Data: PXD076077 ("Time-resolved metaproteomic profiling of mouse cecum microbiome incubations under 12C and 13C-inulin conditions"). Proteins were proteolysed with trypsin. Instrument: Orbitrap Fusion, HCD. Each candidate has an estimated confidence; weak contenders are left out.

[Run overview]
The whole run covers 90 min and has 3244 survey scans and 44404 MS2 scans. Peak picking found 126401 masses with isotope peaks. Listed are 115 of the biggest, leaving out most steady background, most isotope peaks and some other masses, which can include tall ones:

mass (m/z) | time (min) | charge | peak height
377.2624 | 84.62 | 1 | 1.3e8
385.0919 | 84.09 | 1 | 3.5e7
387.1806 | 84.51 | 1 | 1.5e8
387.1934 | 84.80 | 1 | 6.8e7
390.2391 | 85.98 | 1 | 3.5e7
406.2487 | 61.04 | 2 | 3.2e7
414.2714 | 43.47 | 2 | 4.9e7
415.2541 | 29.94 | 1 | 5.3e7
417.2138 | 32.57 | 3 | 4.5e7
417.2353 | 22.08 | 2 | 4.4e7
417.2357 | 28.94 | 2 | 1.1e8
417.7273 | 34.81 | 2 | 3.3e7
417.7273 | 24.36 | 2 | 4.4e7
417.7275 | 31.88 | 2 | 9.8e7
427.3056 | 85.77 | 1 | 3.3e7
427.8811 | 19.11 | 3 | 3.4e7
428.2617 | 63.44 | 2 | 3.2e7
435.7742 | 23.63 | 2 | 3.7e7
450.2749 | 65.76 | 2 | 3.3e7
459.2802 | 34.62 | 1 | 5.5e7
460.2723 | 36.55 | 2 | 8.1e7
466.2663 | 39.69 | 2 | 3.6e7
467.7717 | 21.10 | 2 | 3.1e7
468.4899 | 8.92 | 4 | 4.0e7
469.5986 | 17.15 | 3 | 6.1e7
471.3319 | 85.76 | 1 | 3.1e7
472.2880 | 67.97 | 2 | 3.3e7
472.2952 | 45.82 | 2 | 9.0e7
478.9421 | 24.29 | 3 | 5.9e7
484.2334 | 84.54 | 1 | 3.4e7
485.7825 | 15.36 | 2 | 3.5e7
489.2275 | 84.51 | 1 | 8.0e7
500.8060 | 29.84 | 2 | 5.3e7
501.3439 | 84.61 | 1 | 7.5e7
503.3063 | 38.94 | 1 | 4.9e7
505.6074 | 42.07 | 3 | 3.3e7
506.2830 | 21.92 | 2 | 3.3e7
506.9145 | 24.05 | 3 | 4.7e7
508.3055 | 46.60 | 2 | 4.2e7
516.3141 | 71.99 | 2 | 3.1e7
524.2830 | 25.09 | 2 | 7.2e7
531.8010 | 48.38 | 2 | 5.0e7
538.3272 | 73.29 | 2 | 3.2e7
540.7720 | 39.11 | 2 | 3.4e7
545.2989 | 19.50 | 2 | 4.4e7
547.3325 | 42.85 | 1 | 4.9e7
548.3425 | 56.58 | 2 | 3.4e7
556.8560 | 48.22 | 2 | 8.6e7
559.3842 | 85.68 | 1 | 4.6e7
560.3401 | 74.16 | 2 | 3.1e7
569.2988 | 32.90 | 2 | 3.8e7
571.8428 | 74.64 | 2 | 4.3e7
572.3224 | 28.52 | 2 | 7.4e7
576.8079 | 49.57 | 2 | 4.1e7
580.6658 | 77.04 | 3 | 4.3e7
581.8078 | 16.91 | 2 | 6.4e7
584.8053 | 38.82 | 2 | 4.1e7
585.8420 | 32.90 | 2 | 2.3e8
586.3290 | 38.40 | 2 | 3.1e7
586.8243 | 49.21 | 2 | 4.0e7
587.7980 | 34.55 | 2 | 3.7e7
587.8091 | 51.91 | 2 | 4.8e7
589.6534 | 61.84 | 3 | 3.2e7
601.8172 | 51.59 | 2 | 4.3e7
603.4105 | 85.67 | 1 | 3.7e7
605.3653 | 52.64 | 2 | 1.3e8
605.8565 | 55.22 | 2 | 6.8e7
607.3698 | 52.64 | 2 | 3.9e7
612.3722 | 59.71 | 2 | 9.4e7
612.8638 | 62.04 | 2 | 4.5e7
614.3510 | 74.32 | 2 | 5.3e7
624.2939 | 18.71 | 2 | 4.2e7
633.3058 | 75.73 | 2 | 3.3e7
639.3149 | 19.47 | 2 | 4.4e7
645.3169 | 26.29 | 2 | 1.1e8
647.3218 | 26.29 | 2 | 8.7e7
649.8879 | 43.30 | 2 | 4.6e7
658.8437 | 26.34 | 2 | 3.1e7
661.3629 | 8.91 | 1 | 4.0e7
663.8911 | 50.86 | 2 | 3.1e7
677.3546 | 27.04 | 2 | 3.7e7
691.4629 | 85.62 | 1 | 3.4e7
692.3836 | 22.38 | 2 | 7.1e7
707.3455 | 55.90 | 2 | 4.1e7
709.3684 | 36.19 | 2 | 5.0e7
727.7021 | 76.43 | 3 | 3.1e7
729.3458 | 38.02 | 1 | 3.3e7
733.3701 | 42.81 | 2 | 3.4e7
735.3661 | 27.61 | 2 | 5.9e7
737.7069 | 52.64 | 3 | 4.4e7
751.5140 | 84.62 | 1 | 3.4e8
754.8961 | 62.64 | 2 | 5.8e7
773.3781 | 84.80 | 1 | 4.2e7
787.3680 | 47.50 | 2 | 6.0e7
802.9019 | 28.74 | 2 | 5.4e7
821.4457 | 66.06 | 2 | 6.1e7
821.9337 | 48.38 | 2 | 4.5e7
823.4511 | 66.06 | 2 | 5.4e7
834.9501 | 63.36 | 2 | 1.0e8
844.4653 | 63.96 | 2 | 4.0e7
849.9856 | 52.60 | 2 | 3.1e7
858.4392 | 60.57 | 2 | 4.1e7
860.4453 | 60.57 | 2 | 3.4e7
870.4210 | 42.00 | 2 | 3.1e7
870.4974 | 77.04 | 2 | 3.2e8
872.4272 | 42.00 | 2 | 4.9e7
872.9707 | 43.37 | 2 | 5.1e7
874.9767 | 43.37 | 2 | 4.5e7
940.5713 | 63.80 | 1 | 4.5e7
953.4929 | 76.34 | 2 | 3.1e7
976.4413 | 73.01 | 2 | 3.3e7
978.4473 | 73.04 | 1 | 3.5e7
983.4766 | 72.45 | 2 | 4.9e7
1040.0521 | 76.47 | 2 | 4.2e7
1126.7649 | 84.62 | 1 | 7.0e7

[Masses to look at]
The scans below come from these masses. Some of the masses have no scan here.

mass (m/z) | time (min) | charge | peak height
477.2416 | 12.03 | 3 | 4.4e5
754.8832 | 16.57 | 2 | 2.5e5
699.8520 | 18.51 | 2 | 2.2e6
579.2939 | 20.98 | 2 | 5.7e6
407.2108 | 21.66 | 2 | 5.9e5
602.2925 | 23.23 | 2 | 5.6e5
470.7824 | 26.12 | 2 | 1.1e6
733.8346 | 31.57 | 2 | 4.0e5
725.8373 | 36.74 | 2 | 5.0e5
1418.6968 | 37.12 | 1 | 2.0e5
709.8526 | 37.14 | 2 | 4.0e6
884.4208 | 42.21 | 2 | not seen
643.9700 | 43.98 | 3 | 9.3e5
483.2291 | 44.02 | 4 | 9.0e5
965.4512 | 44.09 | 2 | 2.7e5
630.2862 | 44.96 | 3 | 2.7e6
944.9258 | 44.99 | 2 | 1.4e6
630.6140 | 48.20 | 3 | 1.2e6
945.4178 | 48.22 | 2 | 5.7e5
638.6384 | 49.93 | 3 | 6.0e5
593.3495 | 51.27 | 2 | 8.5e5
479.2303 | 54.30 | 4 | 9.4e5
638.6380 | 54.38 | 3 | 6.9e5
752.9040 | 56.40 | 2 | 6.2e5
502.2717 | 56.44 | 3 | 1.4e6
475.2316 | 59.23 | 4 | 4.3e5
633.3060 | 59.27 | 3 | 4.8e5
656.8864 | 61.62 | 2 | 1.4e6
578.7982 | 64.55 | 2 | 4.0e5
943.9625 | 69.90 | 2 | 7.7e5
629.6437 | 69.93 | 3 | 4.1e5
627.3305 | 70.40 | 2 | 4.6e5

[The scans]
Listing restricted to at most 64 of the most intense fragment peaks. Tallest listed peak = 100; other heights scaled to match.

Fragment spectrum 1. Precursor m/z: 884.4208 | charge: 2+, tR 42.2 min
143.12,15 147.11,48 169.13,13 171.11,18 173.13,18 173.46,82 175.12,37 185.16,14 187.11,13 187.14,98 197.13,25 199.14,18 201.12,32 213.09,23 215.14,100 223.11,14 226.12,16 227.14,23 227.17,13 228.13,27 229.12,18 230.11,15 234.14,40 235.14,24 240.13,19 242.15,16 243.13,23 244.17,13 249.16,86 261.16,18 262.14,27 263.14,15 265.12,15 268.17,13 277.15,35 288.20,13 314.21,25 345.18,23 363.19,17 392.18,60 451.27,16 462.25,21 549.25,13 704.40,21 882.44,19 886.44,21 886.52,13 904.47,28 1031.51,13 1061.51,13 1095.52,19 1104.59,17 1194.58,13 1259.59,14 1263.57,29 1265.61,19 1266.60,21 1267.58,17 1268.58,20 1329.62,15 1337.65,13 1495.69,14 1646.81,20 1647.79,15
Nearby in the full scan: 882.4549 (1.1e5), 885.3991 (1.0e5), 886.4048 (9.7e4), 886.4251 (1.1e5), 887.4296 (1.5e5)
Identified fragments: y(1) +K (147.11), y(2) +S (234.14), y(3) +E (363.19), y(4) +V (462.25), y(9) (1061.51), y(11) +DS (1263.57), b(2) +YL (277.15), b(3) +D (392.18), y(3)-H2O (345.18), a(2) (249.16)
Proposed peptide: YLDIDSNNEEIVESK
How sure: 0.75
Other possibilities: YLDLDSNNEEIVESK, 0.20

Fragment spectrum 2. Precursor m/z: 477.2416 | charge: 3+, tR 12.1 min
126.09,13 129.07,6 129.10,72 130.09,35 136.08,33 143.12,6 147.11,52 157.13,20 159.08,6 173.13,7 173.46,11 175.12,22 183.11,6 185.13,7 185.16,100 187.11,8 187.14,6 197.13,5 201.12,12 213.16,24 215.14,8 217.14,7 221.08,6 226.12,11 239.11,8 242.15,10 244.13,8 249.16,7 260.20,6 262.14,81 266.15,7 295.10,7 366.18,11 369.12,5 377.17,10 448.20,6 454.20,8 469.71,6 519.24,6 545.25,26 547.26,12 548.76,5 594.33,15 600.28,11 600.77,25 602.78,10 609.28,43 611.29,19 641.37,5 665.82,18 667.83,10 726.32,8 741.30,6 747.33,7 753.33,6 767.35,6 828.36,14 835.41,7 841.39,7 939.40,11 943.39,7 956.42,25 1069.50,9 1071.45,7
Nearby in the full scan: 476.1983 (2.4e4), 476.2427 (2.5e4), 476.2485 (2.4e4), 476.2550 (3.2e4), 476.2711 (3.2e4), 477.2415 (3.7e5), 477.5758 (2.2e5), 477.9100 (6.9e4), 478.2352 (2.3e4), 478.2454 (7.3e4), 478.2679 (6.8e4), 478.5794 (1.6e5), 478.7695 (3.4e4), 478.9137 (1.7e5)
Identified fragments: y(1) +K (147.11), y(2) +D (262.14), y(3) +D (377.17), y(4) +A (448.20), y(5) +A (519.24), y(7) +PM (747.33), y(10)++ +GER (545.25), y(11)++ +Q (609.28), y(12)++ +L (665.82), b(2) +VL (213.16), y(1)-H2O (129.10), y(1)-NH3 (130.09), y(2)-H2O (244.13), y(11)-H2O++ (600.28), y(11)-NH3++ (600.77), a(2) (185.16), int. LQ (242.15)
Proposed peptide: VLQGERPMAADDK
How sure: 0.99

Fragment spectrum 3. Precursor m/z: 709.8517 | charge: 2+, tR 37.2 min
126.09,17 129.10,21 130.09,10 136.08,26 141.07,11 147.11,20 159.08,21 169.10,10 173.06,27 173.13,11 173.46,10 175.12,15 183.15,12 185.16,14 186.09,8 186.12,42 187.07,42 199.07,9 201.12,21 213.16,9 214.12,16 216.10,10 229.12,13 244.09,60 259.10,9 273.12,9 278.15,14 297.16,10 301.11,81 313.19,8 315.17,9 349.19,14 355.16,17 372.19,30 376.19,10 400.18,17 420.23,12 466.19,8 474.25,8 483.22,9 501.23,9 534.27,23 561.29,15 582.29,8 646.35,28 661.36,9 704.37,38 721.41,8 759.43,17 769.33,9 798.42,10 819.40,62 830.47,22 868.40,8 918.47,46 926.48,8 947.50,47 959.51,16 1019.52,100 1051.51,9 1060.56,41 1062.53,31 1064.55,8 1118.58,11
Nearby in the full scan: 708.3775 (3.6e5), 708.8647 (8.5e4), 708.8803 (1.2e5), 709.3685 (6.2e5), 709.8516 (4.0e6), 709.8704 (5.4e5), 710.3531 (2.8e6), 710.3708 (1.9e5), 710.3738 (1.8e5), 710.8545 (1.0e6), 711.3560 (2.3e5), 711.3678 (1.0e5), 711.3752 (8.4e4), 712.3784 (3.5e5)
Identified fragments: y(1) +K (147.11), y(2) +M (278.15), y(3) +A (349.19), y(4) +A (420.23), y(5) +N (534.27), y(7) +GI (704.37), y(8) +D (819.40), y(9) +V (918.47), y(10) +T (1019.52), y(11) +V (1118.58), b(2) +GE (187.07), b(3) +N (301.11), b(4) +V (400.18), b(5) +T (501.23), y(1)-H2O (129.10), y(1)-NH3 (130.09), b(5)-H2O (483.22), b(6)-H2O (582.29), b(9)-NH3 (868.40), a(2) (159.08), a(3) (273.12), a(4) (372.19), int. DG (173.06), int. VT-CO (173.13), int. NA (186.09), int. NV-CO (186.12), int. VT (201.12), int. NV (214.12), int. EN-CO (216.10), int. EN (244.09), int. NVT-H2O (297.16), int. NVT (315.17)
Proposed peptide: GENVTVDGINAAMK
How sure: 0.99
Probably co-isolated: GSNVTEAIGESVVR [z=2] - y(1) (175.12), b(3) (259.10), y(6) (646.35), y(7) (759.43), y(8) (830.47), y(9) (959.51), y(10) (1060.56)

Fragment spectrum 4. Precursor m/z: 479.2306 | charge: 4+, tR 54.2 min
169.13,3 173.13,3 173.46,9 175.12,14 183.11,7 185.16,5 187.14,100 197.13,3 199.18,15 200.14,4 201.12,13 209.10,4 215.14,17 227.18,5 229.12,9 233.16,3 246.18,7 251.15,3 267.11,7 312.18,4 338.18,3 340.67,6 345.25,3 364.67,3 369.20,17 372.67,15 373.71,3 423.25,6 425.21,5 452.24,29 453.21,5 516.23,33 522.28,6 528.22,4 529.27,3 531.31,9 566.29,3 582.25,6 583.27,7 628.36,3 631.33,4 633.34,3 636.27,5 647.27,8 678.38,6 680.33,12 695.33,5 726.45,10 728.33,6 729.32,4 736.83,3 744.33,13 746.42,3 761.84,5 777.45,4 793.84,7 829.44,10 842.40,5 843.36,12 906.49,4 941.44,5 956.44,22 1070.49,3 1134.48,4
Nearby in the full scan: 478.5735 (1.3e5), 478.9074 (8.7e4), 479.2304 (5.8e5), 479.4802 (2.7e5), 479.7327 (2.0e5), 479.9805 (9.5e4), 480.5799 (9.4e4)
Identified fragments: y(1) +R (175.12), y(2) +H (312.18), y(3) +G (369.20), y(4) +M[+15.9949] (516.23), y(5) +M (647.27), y(6) +P (744.33), y(6)++ (372.67), y(9) +EFN (1134.48), y(10)++ +H (636.27), y(13)++ +DSL (793.84), b(2) +TL (215.14), y(4)-CH4SO (452.24), y(5)-CH4SO (583.27), y(6)-CH4SO (680.33), y(6)-CH4SO++ (340.67), y(8)-CH4SO (941.44), y(9)-CH4SO (1070.49), y(13)-CH4SO++ (761.84), b(2)-H2O (197.13), a(2) (187.14), int. SL-CO (173.13), int. SL-H2O (183.11), int. LI-CO (199.18), int. SL (201.12), int. LI (227.18), int. ID (229.12), int. LH (251.15), int. HE (267.11), int. SLH (338.18), int. DSLH (453.21), int. HEFN (528.22)
Proposed peptide: TLIDSLHEFNPMM[+15.9949]GHR
How sure: 0.95

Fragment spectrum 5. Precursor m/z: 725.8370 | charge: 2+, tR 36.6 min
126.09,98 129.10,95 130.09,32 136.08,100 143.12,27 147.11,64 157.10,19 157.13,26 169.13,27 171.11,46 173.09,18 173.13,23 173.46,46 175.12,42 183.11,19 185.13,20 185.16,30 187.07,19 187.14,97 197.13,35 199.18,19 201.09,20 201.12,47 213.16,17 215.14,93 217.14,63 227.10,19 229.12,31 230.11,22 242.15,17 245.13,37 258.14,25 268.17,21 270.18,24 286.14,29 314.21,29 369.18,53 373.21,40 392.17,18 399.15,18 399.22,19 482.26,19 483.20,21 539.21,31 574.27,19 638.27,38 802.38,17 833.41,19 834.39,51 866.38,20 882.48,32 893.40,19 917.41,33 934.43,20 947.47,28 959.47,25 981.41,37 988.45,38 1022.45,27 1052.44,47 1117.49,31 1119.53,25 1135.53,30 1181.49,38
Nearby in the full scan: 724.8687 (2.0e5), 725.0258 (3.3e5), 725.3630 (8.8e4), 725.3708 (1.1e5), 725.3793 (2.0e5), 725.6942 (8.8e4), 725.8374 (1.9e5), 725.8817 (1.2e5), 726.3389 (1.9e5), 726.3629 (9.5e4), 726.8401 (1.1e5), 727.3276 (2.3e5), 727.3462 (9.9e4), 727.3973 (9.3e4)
Identified fragments: y(1) +R (175.12), y(3) +C[+57.0215]G (392.17), y(9) (1052.44), y(10) +E (1181.49), b(2) +IG (171.11), b(3) +V (270.18), b(4) +E (399.22), a(2) (143.12)
Proposed peptide: IGVESDDIVMC[+57.0215]GR
How sure: 0.90

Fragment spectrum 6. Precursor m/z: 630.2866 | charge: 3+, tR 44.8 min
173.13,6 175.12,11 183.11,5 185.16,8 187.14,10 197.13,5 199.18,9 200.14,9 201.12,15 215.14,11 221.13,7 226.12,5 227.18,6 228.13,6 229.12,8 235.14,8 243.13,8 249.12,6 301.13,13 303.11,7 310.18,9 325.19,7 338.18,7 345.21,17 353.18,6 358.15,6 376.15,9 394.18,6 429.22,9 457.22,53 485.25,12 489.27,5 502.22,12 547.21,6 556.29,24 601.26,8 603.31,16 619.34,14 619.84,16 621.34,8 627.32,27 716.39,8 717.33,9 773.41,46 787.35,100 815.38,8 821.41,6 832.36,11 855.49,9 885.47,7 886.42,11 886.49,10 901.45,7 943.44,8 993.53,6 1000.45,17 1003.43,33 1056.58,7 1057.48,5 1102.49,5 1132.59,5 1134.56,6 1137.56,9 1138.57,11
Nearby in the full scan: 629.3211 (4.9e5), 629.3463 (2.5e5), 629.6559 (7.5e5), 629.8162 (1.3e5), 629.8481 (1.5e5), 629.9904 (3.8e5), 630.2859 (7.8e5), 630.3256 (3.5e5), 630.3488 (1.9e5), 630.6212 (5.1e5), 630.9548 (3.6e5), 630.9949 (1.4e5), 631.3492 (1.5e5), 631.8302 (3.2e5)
Identified fragments: y(1) +R (175.12), y(2) +Y (338.18), y(3) +F (485.25), y(4) +A (556.29), y(5) +A (627.32), y(6) +C[+57.0215] (787.35), y(6)++ (394.18), y(7) +V (886.42), y(8) +G (943.44), y(9) +N (1057.48), b(2) +HY (301.13), b(3) +G (358.15), b(4) +V (457.22), b(6) +PY (717.33), b(7) +D (832.36), b(9) +NG (1003.43), b(9)++ (502.22), b(10) +V (1102.49), a(4) (429.22), int. VP (197.13), int. C[+57.0215]AA (303.11), int. PYD (376.15), int. PYDNG (547.21)
Proposed peptide: HYGVPYDNGVC[+57.0215]AAFYR
How sure: 0.99

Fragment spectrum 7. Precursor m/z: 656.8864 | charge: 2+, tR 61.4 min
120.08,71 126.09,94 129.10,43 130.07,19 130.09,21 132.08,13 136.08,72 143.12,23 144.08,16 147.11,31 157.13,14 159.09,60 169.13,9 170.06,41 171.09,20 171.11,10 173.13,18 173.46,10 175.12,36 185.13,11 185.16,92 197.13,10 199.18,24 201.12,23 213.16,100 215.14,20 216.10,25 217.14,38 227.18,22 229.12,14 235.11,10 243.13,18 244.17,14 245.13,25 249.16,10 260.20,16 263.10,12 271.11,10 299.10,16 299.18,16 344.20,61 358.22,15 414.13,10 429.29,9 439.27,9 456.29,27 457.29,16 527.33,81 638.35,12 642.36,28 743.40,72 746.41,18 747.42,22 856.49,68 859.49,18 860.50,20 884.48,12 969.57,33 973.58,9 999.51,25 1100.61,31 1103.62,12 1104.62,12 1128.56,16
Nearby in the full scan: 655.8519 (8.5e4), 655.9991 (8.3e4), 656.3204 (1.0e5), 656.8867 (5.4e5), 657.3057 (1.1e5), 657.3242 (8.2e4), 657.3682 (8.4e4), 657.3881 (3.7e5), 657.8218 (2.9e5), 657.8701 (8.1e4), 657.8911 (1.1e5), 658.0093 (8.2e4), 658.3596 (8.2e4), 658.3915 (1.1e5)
Identified fragments: y(1) +R (175.12), y(4) +PAI (456.29), y(5) +A (527.33), y(6) +D (642.36), y(7) +T (743.40), y(8) +L (856.49), y(9) +L (969.57), y(10) +M (1100.61), b(2) +LV (213.16), b(3) +M (344.20), b(4) +L (457.29), a(2) (185.16), a(4) (429.29), int. MLL (358.22)
Proposed peptide: LVMLLTDAPAIR
How sure: 0.99

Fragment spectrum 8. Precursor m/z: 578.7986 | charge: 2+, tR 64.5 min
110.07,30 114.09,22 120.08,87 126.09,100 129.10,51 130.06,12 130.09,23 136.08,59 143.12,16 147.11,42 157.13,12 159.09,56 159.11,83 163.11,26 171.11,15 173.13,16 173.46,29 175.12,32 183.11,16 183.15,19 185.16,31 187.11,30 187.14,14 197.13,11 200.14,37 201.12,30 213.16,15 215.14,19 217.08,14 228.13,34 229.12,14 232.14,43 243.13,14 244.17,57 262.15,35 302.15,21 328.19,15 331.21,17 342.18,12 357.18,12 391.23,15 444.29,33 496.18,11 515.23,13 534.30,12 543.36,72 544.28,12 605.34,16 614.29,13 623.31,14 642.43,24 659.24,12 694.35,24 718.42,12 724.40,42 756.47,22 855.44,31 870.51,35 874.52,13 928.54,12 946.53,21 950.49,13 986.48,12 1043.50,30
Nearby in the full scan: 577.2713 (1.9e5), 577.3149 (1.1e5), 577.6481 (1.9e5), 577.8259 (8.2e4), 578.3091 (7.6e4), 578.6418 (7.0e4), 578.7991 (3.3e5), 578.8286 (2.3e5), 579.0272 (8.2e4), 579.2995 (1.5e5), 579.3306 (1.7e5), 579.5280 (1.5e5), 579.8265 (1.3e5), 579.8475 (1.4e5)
Identified fragments: y(1) +K (147.11), y(2) +P (244.17), y(3) +F (391.23), y(6) +GIY (724.40), y(7) +M (855.44), y(8) +M (986.48), y(9) +G (1043.50), b(2) +LG (171.11), b(3) +M (302.15), y(1)-H2O (129.10), y(1)-NH3 (130.09), a(2) (143.12), imm F (120.08), imm Y (136.08)
Proposed peptide: LGMMGIYFPK
How sure: 0.99

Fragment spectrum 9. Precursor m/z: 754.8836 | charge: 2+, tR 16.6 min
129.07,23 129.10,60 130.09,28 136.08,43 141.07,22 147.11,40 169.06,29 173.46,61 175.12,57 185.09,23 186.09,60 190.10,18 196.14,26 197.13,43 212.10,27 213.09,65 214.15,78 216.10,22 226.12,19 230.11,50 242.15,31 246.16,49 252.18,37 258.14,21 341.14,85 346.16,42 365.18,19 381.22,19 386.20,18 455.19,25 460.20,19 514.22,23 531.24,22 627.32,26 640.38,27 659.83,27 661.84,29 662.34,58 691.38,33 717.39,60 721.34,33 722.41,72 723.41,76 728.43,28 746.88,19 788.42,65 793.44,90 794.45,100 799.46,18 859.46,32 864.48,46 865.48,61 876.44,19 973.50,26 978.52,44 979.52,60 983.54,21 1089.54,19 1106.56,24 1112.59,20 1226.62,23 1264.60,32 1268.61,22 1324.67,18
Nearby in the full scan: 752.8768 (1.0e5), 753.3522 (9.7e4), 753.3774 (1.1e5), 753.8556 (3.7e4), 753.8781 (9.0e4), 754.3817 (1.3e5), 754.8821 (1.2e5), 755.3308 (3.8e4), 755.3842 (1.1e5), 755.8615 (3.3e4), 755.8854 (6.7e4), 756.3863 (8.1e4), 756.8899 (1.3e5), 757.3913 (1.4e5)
Identified fragments: y(1) +K (147.11), y(6) (721.34), y(12) (1264.60), b(2) +QI (242.15), b(10) (973.50), y(1)-H2O (129.10), y(1)-NH3 (130.09), y(2)-NH3 (258.14), y(3)-H2O (386.20), a(2) (214.15)
Proposed peptide: QISAASNLSTEEQK via the M+3 peak
How sure: 0.45

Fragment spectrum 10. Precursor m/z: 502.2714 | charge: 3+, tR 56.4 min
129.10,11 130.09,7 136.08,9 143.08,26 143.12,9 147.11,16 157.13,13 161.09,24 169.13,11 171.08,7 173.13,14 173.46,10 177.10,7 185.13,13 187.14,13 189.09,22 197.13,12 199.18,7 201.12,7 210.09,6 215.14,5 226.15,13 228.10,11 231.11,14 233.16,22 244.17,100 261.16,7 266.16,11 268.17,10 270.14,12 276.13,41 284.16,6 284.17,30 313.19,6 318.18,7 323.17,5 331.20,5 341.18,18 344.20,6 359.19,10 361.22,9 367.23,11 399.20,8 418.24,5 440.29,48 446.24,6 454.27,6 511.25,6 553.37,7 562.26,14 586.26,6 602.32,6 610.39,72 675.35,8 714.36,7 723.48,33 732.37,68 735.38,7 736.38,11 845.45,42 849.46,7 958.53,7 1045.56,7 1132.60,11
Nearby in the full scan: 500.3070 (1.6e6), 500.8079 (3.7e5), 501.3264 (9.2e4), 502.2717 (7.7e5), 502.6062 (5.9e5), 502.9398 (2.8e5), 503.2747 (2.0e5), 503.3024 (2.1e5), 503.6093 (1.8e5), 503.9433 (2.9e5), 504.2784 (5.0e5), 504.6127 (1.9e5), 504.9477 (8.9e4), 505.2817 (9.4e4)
Identified fragments: y(1) +K (147.11), y(2) +H (284.17), y(3) +D (399.20), y(4) +Y (562.26), y(5) +L (675.35), y(6) +G (732.37), y(7) +I (845.45), y(8) +I (958.53), y(9) +S (1045.56), y(10) +S (1132.60), y(11)++ +A (602.32), b(2) +ST (189.09), y(1)-H2O (129.10), y(1)-NH3 (130.09), y(2)-H2O (266.16), y(6)-H2O (714.36), b(2)-H2O (171.08), b(3)-H2O (284.16), a(2) (161.09), int. IASS (359.19), imm Y (136.08)
Proposed peptide: STIASSIIGLYDHK
How sure: 0.99

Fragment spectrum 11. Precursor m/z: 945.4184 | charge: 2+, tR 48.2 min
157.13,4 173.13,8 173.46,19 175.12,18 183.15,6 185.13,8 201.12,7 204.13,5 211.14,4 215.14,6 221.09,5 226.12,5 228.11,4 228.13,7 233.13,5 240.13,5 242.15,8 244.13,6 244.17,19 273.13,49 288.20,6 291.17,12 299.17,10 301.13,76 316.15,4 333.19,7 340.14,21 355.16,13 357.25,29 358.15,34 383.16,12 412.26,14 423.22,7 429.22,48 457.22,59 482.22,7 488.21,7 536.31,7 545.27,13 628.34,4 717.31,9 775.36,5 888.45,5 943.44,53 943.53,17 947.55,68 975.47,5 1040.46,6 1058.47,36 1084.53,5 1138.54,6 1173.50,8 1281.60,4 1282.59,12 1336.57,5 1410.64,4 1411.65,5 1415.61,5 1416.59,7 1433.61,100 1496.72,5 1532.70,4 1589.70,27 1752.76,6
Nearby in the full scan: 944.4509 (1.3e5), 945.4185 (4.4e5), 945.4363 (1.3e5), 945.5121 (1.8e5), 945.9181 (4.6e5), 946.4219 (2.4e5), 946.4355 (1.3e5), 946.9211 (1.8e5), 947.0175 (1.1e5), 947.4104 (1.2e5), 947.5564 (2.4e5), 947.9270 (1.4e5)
Compared with scan 6, this peptide measures about 0.98 Da heavier. The peaks in common include that scan's b(2), b(3), b(4), y(1) and y(8). Moved by the same mass: that scan's y(9) to 1058.47.
Identified fragments: y(1) +R (175.12), y(8) (943.44), y(9) +N[+0.9840] (1058.47), y(10) +D (1173.50), y(11) +Y (1336.57), y(12) +P (1433.61), y(12)++ (717.31), y(14) +GV (1589.70), y(15) +Y (1752.76), b(2) +HY (301.13), b(3) +G (358.15), b(4) +V (457.22), y(12)-H2O (1415.61), y(12)-NH3 (1416.59), b(3)-H2O (340.14), a(2) (273.13), a(4) (429.22), int. YG (221.09)
Proposed peptide: HYGVPYDN[+0.9840]GVC[+57.0215]AAFYR
How sure: 0.99

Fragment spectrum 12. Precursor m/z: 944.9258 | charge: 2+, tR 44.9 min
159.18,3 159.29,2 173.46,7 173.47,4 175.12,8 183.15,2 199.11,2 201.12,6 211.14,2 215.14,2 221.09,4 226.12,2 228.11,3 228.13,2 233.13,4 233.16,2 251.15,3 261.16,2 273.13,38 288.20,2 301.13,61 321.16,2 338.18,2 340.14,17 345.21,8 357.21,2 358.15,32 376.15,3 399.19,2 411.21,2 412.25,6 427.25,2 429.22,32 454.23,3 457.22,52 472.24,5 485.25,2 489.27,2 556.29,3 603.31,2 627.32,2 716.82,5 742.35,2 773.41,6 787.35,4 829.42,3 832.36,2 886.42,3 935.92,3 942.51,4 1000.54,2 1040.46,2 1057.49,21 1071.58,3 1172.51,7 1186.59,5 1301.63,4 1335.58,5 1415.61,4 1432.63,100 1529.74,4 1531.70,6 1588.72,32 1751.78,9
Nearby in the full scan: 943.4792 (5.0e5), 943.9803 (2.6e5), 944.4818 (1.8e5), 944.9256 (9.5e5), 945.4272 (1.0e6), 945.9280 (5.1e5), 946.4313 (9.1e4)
Same neutral mass as scan 6, in a different charge state and at about the same time. The peaks in common include that scan's y(1), y(2), y(3), y(4), y(5), y(6), y(7) and y(9).
Identified fragments: y(1) +R (175.12), y(2) +Y (338.18), y(3) +F (485.25), y(4) +A (556.29), y(5) +A (627.32), y(6) +C[+57.0215] (787.35), y(7) +V (886.42), y(9) +NG (1057.49), y(10) +D (1172.51), y(11) +Y (1335.58), y(12) +P (1432.63), y(12)++ (716.82), y(13) +V (1531.70), y(14) +G (1588.72), y(15) +Y (1751.78), b(2) +HY (301.13), b(3) +G (358.15), b(4) +V (457.22), b(7) +PYD (832.36), y(2)-NH3 (321.16), y(9)-NH3 (1040.46), y(12)-NH3 (1415.61), b(3)-H2O (340.14), a(2) (273.13), a(4) (429.22), p-H2O++ (935.92), int. YG (221.09), int. PYD (376.15)
Proposed peptide: HYGVPYDNGVC[+57.0215]AAFYR
How sure: 0.99
Probably co-isolated: DLKDLDDANIGLNGSPTK [z=2] - y(3) (345.21), b(3) (357.21), b(4) (472.24), y(5) (489.27), y(6) (603.31), y(8) (773.41), y(10) (1000.54), y(11) (1071.58), y(13) (1301.63), y(15) (1529.74)

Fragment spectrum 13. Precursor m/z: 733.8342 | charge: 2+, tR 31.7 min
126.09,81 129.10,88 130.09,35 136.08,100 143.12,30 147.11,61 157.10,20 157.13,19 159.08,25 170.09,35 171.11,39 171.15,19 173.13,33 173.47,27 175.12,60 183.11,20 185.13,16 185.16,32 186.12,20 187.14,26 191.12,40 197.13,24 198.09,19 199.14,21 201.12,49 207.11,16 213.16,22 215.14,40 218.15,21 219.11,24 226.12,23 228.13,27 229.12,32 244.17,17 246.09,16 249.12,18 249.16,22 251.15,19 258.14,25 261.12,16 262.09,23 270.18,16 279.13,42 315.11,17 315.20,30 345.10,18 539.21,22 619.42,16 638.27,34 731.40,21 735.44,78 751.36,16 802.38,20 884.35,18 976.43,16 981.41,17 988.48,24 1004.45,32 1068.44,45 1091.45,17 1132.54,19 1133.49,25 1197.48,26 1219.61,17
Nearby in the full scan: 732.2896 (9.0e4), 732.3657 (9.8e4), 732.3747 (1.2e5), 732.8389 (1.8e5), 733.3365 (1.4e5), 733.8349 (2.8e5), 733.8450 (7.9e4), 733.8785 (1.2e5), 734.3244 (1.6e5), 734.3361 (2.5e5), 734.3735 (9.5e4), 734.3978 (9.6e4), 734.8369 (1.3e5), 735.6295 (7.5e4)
Relative to scan 5, this peptide measures about 15.99 Da heavier. Shared peaks include scan 5's b(2), b(3) and y(1). Moved by the same mass: scan 5's y(9) to 1068.44, y(10) to 1197.48.
Identified fragments: y(1) +R (175.12), y(4) +M[+15.9949]C[+57.0215]G (539.21), y(5) +V (638.27), y(6) +I (751.36), y(8) +DD (981.41), y(9) +S (1068.44), y(10) +E (1197.48), b(2) +IG (171.11), b(3) +V (270.18), y(7)-CH4SO (802.38), y(9)-CH4SO (1004.45), y(10)-CH4SO (1133.49), a(2) (143.12)
Proposed peptide: IGVESDDIVM[+15.9949]C[+57.0215]GR
How sure: 0.99

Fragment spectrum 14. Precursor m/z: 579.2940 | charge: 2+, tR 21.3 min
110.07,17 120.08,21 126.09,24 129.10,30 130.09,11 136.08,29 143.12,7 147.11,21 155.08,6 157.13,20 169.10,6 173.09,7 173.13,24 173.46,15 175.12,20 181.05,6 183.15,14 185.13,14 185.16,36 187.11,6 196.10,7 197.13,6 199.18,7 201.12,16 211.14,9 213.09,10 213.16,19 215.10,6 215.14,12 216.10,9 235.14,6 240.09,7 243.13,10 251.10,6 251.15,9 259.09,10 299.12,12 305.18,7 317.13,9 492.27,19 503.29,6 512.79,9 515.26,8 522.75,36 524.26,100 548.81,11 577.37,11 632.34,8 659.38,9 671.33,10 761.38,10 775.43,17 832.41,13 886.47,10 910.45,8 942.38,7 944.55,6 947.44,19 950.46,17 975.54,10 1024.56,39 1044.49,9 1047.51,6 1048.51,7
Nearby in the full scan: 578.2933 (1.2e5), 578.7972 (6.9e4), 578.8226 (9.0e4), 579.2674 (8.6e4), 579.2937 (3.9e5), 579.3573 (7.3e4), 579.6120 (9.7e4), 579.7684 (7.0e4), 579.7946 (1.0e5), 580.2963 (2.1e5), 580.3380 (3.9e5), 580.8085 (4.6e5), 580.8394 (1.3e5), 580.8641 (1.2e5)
Identified fragments: y(1) +R (175.12), y(4) +INT (503.29), y(5) +E (632.34), y(6) +E (761.38), y(7) +A (832.41), y(8) +D (947.44), y(9) +P (1044.49), y(9)++ (522.75), b(2) +IP (211.14), a(2) (183.15)
Proposed peptide: IPDAEEINTR
How sure: 0.99

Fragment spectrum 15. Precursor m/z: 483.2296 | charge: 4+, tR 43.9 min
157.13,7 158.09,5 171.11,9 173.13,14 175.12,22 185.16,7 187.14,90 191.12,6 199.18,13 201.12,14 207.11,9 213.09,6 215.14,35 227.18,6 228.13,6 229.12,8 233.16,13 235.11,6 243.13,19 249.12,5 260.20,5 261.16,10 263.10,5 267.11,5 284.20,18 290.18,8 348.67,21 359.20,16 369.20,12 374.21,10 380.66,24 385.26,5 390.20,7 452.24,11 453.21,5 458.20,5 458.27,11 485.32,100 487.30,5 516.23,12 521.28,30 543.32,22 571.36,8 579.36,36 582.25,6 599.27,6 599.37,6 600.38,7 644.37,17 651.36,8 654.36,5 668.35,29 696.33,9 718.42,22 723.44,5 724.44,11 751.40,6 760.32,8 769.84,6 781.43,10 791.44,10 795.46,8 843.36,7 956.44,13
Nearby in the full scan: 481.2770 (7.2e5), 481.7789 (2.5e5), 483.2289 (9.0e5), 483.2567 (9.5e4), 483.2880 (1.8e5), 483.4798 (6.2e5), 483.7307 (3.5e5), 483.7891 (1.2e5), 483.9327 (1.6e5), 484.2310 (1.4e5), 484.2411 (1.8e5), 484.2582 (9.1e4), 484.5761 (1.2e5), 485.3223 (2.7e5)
Relative to scan 4, this peptide measures about 16.00 Da heavier. Recurring here: that scan's b(2), y(1), y(3) and y(4). Moved by the same mass, divided by the ion's charge: that scan's y(6) to 760.32, y(6)++ to 380.66.
Identified fragments: y(1) +R (175.12), y(3) +GH (369.20), y(4) +M[+15.9949] (516.23), y(6) +PM[+15.9949] (760.32), y(6)++ (380.66), b(2) +TL (215.14), y(1)-NH3 (158.09), y(4)-CH4SO (452.24), y(5)-CH4SO (599.27), y(6)-CH4SO (696.33), y(6)-CH4SO++ (348.67), a(2) (187.14), int. DSLH (453.21)
Proposed peptide: TLIDSLHEFNPM[+15.9949]M[+15.9949]GHR
How sure: 0.90

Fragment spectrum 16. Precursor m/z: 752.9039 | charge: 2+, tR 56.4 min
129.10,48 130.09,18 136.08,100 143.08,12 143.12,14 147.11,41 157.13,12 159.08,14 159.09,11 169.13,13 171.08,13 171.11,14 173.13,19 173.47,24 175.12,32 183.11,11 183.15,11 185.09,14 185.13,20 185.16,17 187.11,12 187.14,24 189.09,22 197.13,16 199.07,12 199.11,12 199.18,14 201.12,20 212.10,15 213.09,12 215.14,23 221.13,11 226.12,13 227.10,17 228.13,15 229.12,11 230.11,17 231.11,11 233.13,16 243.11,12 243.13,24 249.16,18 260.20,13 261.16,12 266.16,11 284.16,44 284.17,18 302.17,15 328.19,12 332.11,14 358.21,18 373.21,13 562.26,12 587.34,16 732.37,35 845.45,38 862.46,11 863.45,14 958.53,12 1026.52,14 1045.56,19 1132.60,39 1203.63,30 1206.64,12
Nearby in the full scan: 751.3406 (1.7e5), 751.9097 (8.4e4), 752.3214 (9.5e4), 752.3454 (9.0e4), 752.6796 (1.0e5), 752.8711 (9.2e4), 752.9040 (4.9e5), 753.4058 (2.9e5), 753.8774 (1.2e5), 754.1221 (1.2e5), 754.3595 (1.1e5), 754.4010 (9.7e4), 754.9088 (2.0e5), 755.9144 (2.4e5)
Same neutral mass as scan 10, at another charge and at about the same time. The peaks in common include that scan's y(1), y(2), y(4), y(6), y(7), y(8), y(9) and y(10).
Identified fragments: y(1) +K (147.11), y(2) +H (284.17), y(4) +YD (562.26), y(6) +GL (732.37), y(7) +I (845.45), y(8) +I (958.53), y(9) +S (1045.56), y(10) +S (1132.60), y(11) +A (1203.63), b(2) +ST (189.09), b(3) +I (302.17), b(4) +A (373.21), y(1)-H2O (129.10), y(1)-NH3 (130.09), y(2)-H2O (266.16), b(2)-H2O (171.08), b(3)-H2O (284.16), imm Y (136.08)
Proposed peptide: STIASSIIGLYDHK
How sure: 0.99

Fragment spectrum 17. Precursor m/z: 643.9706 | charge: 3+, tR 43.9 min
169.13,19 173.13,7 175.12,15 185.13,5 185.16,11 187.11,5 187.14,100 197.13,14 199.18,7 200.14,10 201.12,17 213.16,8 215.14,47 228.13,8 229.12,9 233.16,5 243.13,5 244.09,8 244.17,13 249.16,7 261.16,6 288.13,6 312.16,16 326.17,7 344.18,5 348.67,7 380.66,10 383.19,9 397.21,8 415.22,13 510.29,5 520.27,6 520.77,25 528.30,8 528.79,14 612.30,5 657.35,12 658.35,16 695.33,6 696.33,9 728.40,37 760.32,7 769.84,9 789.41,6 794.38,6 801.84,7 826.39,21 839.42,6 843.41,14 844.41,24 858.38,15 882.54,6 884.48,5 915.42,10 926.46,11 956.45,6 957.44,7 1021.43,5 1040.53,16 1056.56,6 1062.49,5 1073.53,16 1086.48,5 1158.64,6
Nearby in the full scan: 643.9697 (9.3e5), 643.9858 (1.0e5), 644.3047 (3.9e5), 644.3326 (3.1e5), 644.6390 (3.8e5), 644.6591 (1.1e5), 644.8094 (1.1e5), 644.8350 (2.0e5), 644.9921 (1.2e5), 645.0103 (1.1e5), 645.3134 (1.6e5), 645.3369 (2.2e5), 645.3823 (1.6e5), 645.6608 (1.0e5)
The same neutral mass as scan 15, in a different charge state and at about the same time. Shared peaks include scan 15's b(2), y(1), y(6) and y(6)++.
Identified fragments: y(1) +R (175.12), y(6) (760.32), y(6)++ (380.66), y(8) +FN (1021.43), y(13)++ (801.84), y(14)++ +I (858.38), b(2) +TL (215.14), y(6)-CH4SO (696.33), y(6)-CH4SO++ (348.67), y(8)-CH4SO (957.44), y(9)-CH4SO (1086.48), y(13)-CH4SO++ (769.84), y(14)-CH4SO++ (826.39), b(2)-H2O (197.13), a(2) (187.14)
Proposed peptide: TLIDSLHEFNPM[+15.9949]M[+15.9949]GHR
How sure: 0.90

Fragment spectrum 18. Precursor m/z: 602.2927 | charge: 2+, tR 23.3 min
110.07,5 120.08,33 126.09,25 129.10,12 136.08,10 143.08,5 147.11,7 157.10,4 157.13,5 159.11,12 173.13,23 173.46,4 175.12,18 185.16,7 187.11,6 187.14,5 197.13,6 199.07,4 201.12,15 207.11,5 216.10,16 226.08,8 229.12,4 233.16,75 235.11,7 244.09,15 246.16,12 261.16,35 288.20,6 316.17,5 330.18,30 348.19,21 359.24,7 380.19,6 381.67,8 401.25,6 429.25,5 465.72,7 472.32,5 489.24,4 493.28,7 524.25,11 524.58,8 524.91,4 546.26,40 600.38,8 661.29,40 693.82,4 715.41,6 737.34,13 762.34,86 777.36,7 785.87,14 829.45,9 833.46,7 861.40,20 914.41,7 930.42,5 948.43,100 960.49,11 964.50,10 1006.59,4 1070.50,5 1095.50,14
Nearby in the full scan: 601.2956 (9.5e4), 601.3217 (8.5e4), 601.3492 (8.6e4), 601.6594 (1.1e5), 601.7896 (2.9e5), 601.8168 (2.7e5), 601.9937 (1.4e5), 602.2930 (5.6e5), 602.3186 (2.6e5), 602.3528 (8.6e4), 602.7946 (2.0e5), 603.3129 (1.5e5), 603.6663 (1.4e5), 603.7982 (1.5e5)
Identified fragments: y(1) +R (175.12), y(2) +A (246.16), y(3) +I (359.24), y(4) +L (472.32), y(5) +Q (600.38), y(6) +D (715.41), y(7) +N (829.45), y(8) +M (960.49), b(2) +NE (244.09), b(2)-H2O (226.08), a(2) (216.10)
Proposed peptide: NEMNDQLIAR
How sure: 0.90

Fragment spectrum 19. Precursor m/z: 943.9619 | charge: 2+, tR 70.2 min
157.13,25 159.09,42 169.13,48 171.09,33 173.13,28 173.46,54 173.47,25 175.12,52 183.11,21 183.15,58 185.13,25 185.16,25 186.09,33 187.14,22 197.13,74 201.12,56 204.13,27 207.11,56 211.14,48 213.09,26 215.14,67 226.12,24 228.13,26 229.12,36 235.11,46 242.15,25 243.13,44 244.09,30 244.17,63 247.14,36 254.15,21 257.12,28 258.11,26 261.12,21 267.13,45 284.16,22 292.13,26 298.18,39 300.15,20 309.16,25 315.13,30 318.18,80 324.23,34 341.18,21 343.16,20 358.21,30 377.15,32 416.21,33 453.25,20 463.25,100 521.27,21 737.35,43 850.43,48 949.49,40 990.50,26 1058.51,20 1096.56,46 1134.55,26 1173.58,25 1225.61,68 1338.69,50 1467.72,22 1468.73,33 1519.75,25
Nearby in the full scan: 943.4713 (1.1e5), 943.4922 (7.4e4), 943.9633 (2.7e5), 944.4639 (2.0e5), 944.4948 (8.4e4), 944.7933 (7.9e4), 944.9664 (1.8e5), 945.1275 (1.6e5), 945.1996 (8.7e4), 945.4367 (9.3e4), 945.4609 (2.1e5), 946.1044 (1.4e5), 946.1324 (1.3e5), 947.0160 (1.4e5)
Identified fragments: y(2) +PK (244.17), y(3) +N (358.21), y(4) +Y (521.27), y(6) +SE (737.35), y(7) +I (850.43), y(8) +V (949.49), y(9) +F (1096.56), y(10) +Q[+0.9840] (1225.61), y(11) +I (1338.69), y(12) +E (1467.72), b(2) +YA (235.11), b(3) +G (292.13), y(3)-NH3 (341.18), a(2) (207.11), int. AGQ (257.12), int. GQE (315.13), y(12) M+1 (1468.73)
Proposed peptide: YAGQEIQ[+0.9840]FVISEYNPK
How sure: 0.99

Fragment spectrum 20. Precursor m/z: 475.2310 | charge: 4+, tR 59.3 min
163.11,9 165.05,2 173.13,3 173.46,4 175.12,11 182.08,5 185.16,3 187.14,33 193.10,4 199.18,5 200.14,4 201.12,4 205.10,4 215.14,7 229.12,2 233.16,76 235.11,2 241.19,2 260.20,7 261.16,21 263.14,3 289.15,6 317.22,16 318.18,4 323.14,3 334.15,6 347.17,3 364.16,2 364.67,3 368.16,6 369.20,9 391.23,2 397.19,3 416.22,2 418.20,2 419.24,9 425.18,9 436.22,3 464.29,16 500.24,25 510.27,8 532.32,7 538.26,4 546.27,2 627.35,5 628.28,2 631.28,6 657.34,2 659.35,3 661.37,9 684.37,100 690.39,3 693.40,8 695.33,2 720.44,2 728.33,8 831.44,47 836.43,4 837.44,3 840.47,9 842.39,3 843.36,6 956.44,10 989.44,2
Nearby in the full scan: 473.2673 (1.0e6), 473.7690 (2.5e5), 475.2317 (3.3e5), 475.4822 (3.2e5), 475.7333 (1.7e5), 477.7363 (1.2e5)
Relative to scan 4, this peptide measures about 16.00 Da lighter. The peaks in common include scan 4's b(2), y(1) and y(3). Shifted by that mass, divided by the ion's charge: that scan's y(4) to 500.24, y(5) to 631.28, y(6) to 728.33, y(6)++ to 364.67, y(10)++ to 628.28.
Identified fragments: y(1) +R (175.12), y(3) +GH (369.20), y(4) +M (500.24), y(5) +M (631.28), y(6) +P (728.33), y(6)++ (364.67), y(8) +FN (989.44), y(10)++ +HE (628.28), b(2) +TL (215.14), a(2) (187.14)
Proposed peptide: TLIDSLHEFNPMMGHR
How sure: 0.99

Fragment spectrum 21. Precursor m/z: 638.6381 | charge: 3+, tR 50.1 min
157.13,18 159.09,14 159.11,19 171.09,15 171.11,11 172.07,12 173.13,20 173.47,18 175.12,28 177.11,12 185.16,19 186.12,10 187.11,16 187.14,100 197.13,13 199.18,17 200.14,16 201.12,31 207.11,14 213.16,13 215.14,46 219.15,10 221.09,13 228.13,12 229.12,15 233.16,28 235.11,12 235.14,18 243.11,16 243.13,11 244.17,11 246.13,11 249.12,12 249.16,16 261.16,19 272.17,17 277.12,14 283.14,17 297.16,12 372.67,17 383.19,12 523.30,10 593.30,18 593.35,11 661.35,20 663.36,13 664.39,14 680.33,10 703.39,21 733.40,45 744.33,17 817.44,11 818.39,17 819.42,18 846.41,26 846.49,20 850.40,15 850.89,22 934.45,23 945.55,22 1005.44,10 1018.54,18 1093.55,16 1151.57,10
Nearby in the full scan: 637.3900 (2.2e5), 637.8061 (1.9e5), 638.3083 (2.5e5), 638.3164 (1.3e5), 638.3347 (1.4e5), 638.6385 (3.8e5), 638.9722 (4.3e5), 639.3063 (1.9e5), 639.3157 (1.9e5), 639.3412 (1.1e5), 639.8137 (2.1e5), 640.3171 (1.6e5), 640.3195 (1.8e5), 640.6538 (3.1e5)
Identified fragments: y(1) +R (175.12), y(6) (744.33), y(6)++ (372.67), y(8) +FN (1005.44), y(14)++ (850.40), b(2) +TL (215.14), y(6)-CH4SO (680.33), y(14)-CH4SO++ (818.39), b(2)-H2O (197.13), a(2) (187.14)
Proposed peptide: TLIDSLHEFNPM[+15.9949]MGHR
How sure: 0.45
Other possibilities: TLIDSLHEFNPMM[+15.9949]GHR, 0.45

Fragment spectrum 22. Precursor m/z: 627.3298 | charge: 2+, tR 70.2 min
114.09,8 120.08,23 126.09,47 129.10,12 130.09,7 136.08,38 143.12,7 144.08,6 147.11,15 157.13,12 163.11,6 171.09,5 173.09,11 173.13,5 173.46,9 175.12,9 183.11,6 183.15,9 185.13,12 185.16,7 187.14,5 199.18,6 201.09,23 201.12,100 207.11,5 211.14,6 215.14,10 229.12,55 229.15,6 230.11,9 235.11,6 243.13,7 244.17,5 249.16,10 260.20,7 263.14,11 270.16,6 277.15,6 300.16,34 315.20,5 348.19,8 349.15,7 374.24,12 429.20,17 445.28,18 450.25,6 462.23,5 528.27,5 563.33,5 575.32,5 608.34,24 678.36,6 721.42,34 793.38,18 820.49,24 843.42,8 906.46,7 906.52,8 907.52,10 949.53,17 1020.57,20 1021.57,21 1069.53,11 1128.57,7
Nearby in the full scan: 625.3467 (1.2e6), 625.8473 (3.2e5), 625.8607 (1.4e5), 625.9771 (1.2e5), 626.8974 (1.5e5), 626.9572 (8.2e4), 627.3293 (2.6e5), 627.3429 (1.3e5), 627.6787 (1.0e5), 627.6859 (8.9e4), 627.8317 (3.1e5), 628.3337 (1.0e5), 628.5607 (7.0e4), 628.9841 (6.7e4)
Identified fragments: y(1) +R (175.12), y(4) +FGA (450.25), y(5) +I (563.33), y(6) +D (678.36), y(7) +D (793.38), y(8) +L (906.46), y(9) +Y (1069.53), b(2) +LA (185.13), b(3) +Y (348.19), a(2) (157.13), imm F (120.08), imm Y (136.08)
Proposed peptide: LAYLDDIFGAR
How sure: 0.99

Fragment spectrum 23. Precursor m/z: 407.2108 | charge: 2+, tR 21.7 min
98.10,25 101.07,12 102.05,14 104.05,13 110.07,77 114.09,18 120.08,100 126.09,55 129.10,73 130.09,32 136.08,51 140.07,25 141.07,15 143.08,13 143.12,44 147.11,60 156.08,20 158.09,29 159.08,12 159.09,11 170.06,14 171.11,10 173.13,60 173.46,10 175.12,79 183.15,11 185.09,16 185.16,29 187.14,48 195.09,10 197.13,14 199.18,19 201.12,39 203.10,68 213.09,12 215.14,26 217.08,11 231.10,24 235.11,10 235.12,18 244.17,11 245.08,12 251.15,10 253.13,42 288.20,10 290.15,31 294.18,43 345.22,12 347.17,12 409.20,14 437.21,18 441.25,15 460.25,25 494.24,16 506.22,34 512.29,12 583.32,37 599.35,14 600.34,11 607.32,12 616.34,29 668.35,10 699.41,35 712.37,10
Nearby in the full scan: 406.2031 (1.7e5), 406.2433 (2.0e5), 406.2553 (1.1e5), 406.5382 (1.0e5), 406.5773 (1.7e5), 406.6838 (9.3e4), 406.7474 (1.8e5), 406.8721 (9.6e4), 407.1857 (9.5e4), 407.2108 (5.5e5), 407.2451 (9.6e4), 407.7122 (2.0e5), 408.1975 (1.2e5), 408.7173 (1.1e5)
Identified fragments: y(1) +K (147.11), y(2) +F (294.18), y(3) +F (441.25), y(4) +A (512.29), y(5) +A (583.32), y(6) +E (712.37), b(2) +TE (231.10), y(1)-H2O (129.10), y(1)-NH3 (130.09), b(2)-H2O (213.09), a(2) (203.10), int. AAF (290.15), imm E (102.05), imm F (120.08)
Proposed peptide: TEAAFFK
How sure: 0.99

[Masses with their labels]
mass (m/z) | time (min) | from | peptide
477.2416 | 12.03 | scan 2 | VLQGERPMAADDK
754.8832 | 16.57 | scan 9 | QISAASNLSTEEQK via the M+3 peak (only a guess)
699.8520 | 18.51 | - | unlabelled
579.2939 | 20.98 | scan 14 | IPDAEEINTR
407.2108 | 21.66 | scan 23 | TEAAFFK
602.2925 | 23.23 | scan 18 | NEMNDQLIAR
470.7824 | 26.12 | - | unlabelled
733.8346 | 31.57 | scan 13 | IGVESDDIVM[+15.9949]C[+57.0215]GR
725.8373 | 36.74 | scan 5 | IGVESDDIVMC[+57.0215]GR
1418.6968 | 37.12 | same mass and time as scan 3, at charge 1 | GENVTVDGINAAMK
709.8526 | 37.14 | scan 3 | GENVTVDGINAAMK
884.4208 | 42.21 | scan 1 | YLDIDSNNEEIVESK (I or L uncertain)
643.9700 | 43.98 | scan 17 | TLIDSLHEFNPM[+15.9949]M[+15.9949]GHR
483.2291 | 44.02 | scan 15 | TLIDSLHEFNPM[+15.9949]M[+15.9949]GHR
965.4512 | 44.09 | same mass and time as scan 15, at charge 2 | TLIDSLHEFNPM[+15.9949]M[+15.9949]GHR
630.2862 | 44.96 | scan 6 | HYGVPYDNGVC[+57.0215]AAFYR
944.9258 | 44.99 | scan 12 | HYGVPYDNGVC[+57.0215]AAFYR
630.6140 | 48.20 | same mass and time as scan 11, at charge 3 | HYGVPYDN[+0.9840]GVC[+57.0215]AAFYR
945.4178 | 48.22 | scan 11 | HYGVPYDN[+0.9840]GVC[+57.0215]AAFYR
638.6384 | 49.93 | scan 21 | TLIDSLHEFNPM[+15.9949]MGHR (site uncertain)
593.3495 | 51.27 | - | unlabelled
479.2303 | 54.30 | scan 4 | TLIDSLHEFNPMM[+15.9949]GHR
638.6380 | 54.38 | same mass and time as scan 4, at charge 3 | TLIDSLHEFNPMM[+15.9949]GHR
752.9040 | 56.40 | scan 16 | STIASSIIGLYDHK
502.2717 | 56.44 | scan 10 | STIASSIIGLYDHK
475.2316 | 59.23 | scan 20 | TLIDSLHEFNPMMGHR
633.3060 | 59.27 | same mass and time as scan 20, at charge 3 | TLIDSLHEFNPMMGHR
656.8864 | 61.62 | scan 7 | LVMLLTDAPAIR
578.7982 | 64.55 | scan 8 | LGMMGIYFPK
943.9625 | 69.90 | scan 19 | YAGQEIQ[+0.9840]FVISEYNPK
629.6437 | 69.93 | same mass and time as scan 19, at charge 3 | YAGQEIQ[+0.9840]FVISEYNPK
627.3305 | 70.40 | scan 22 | LAYLDDIFGAR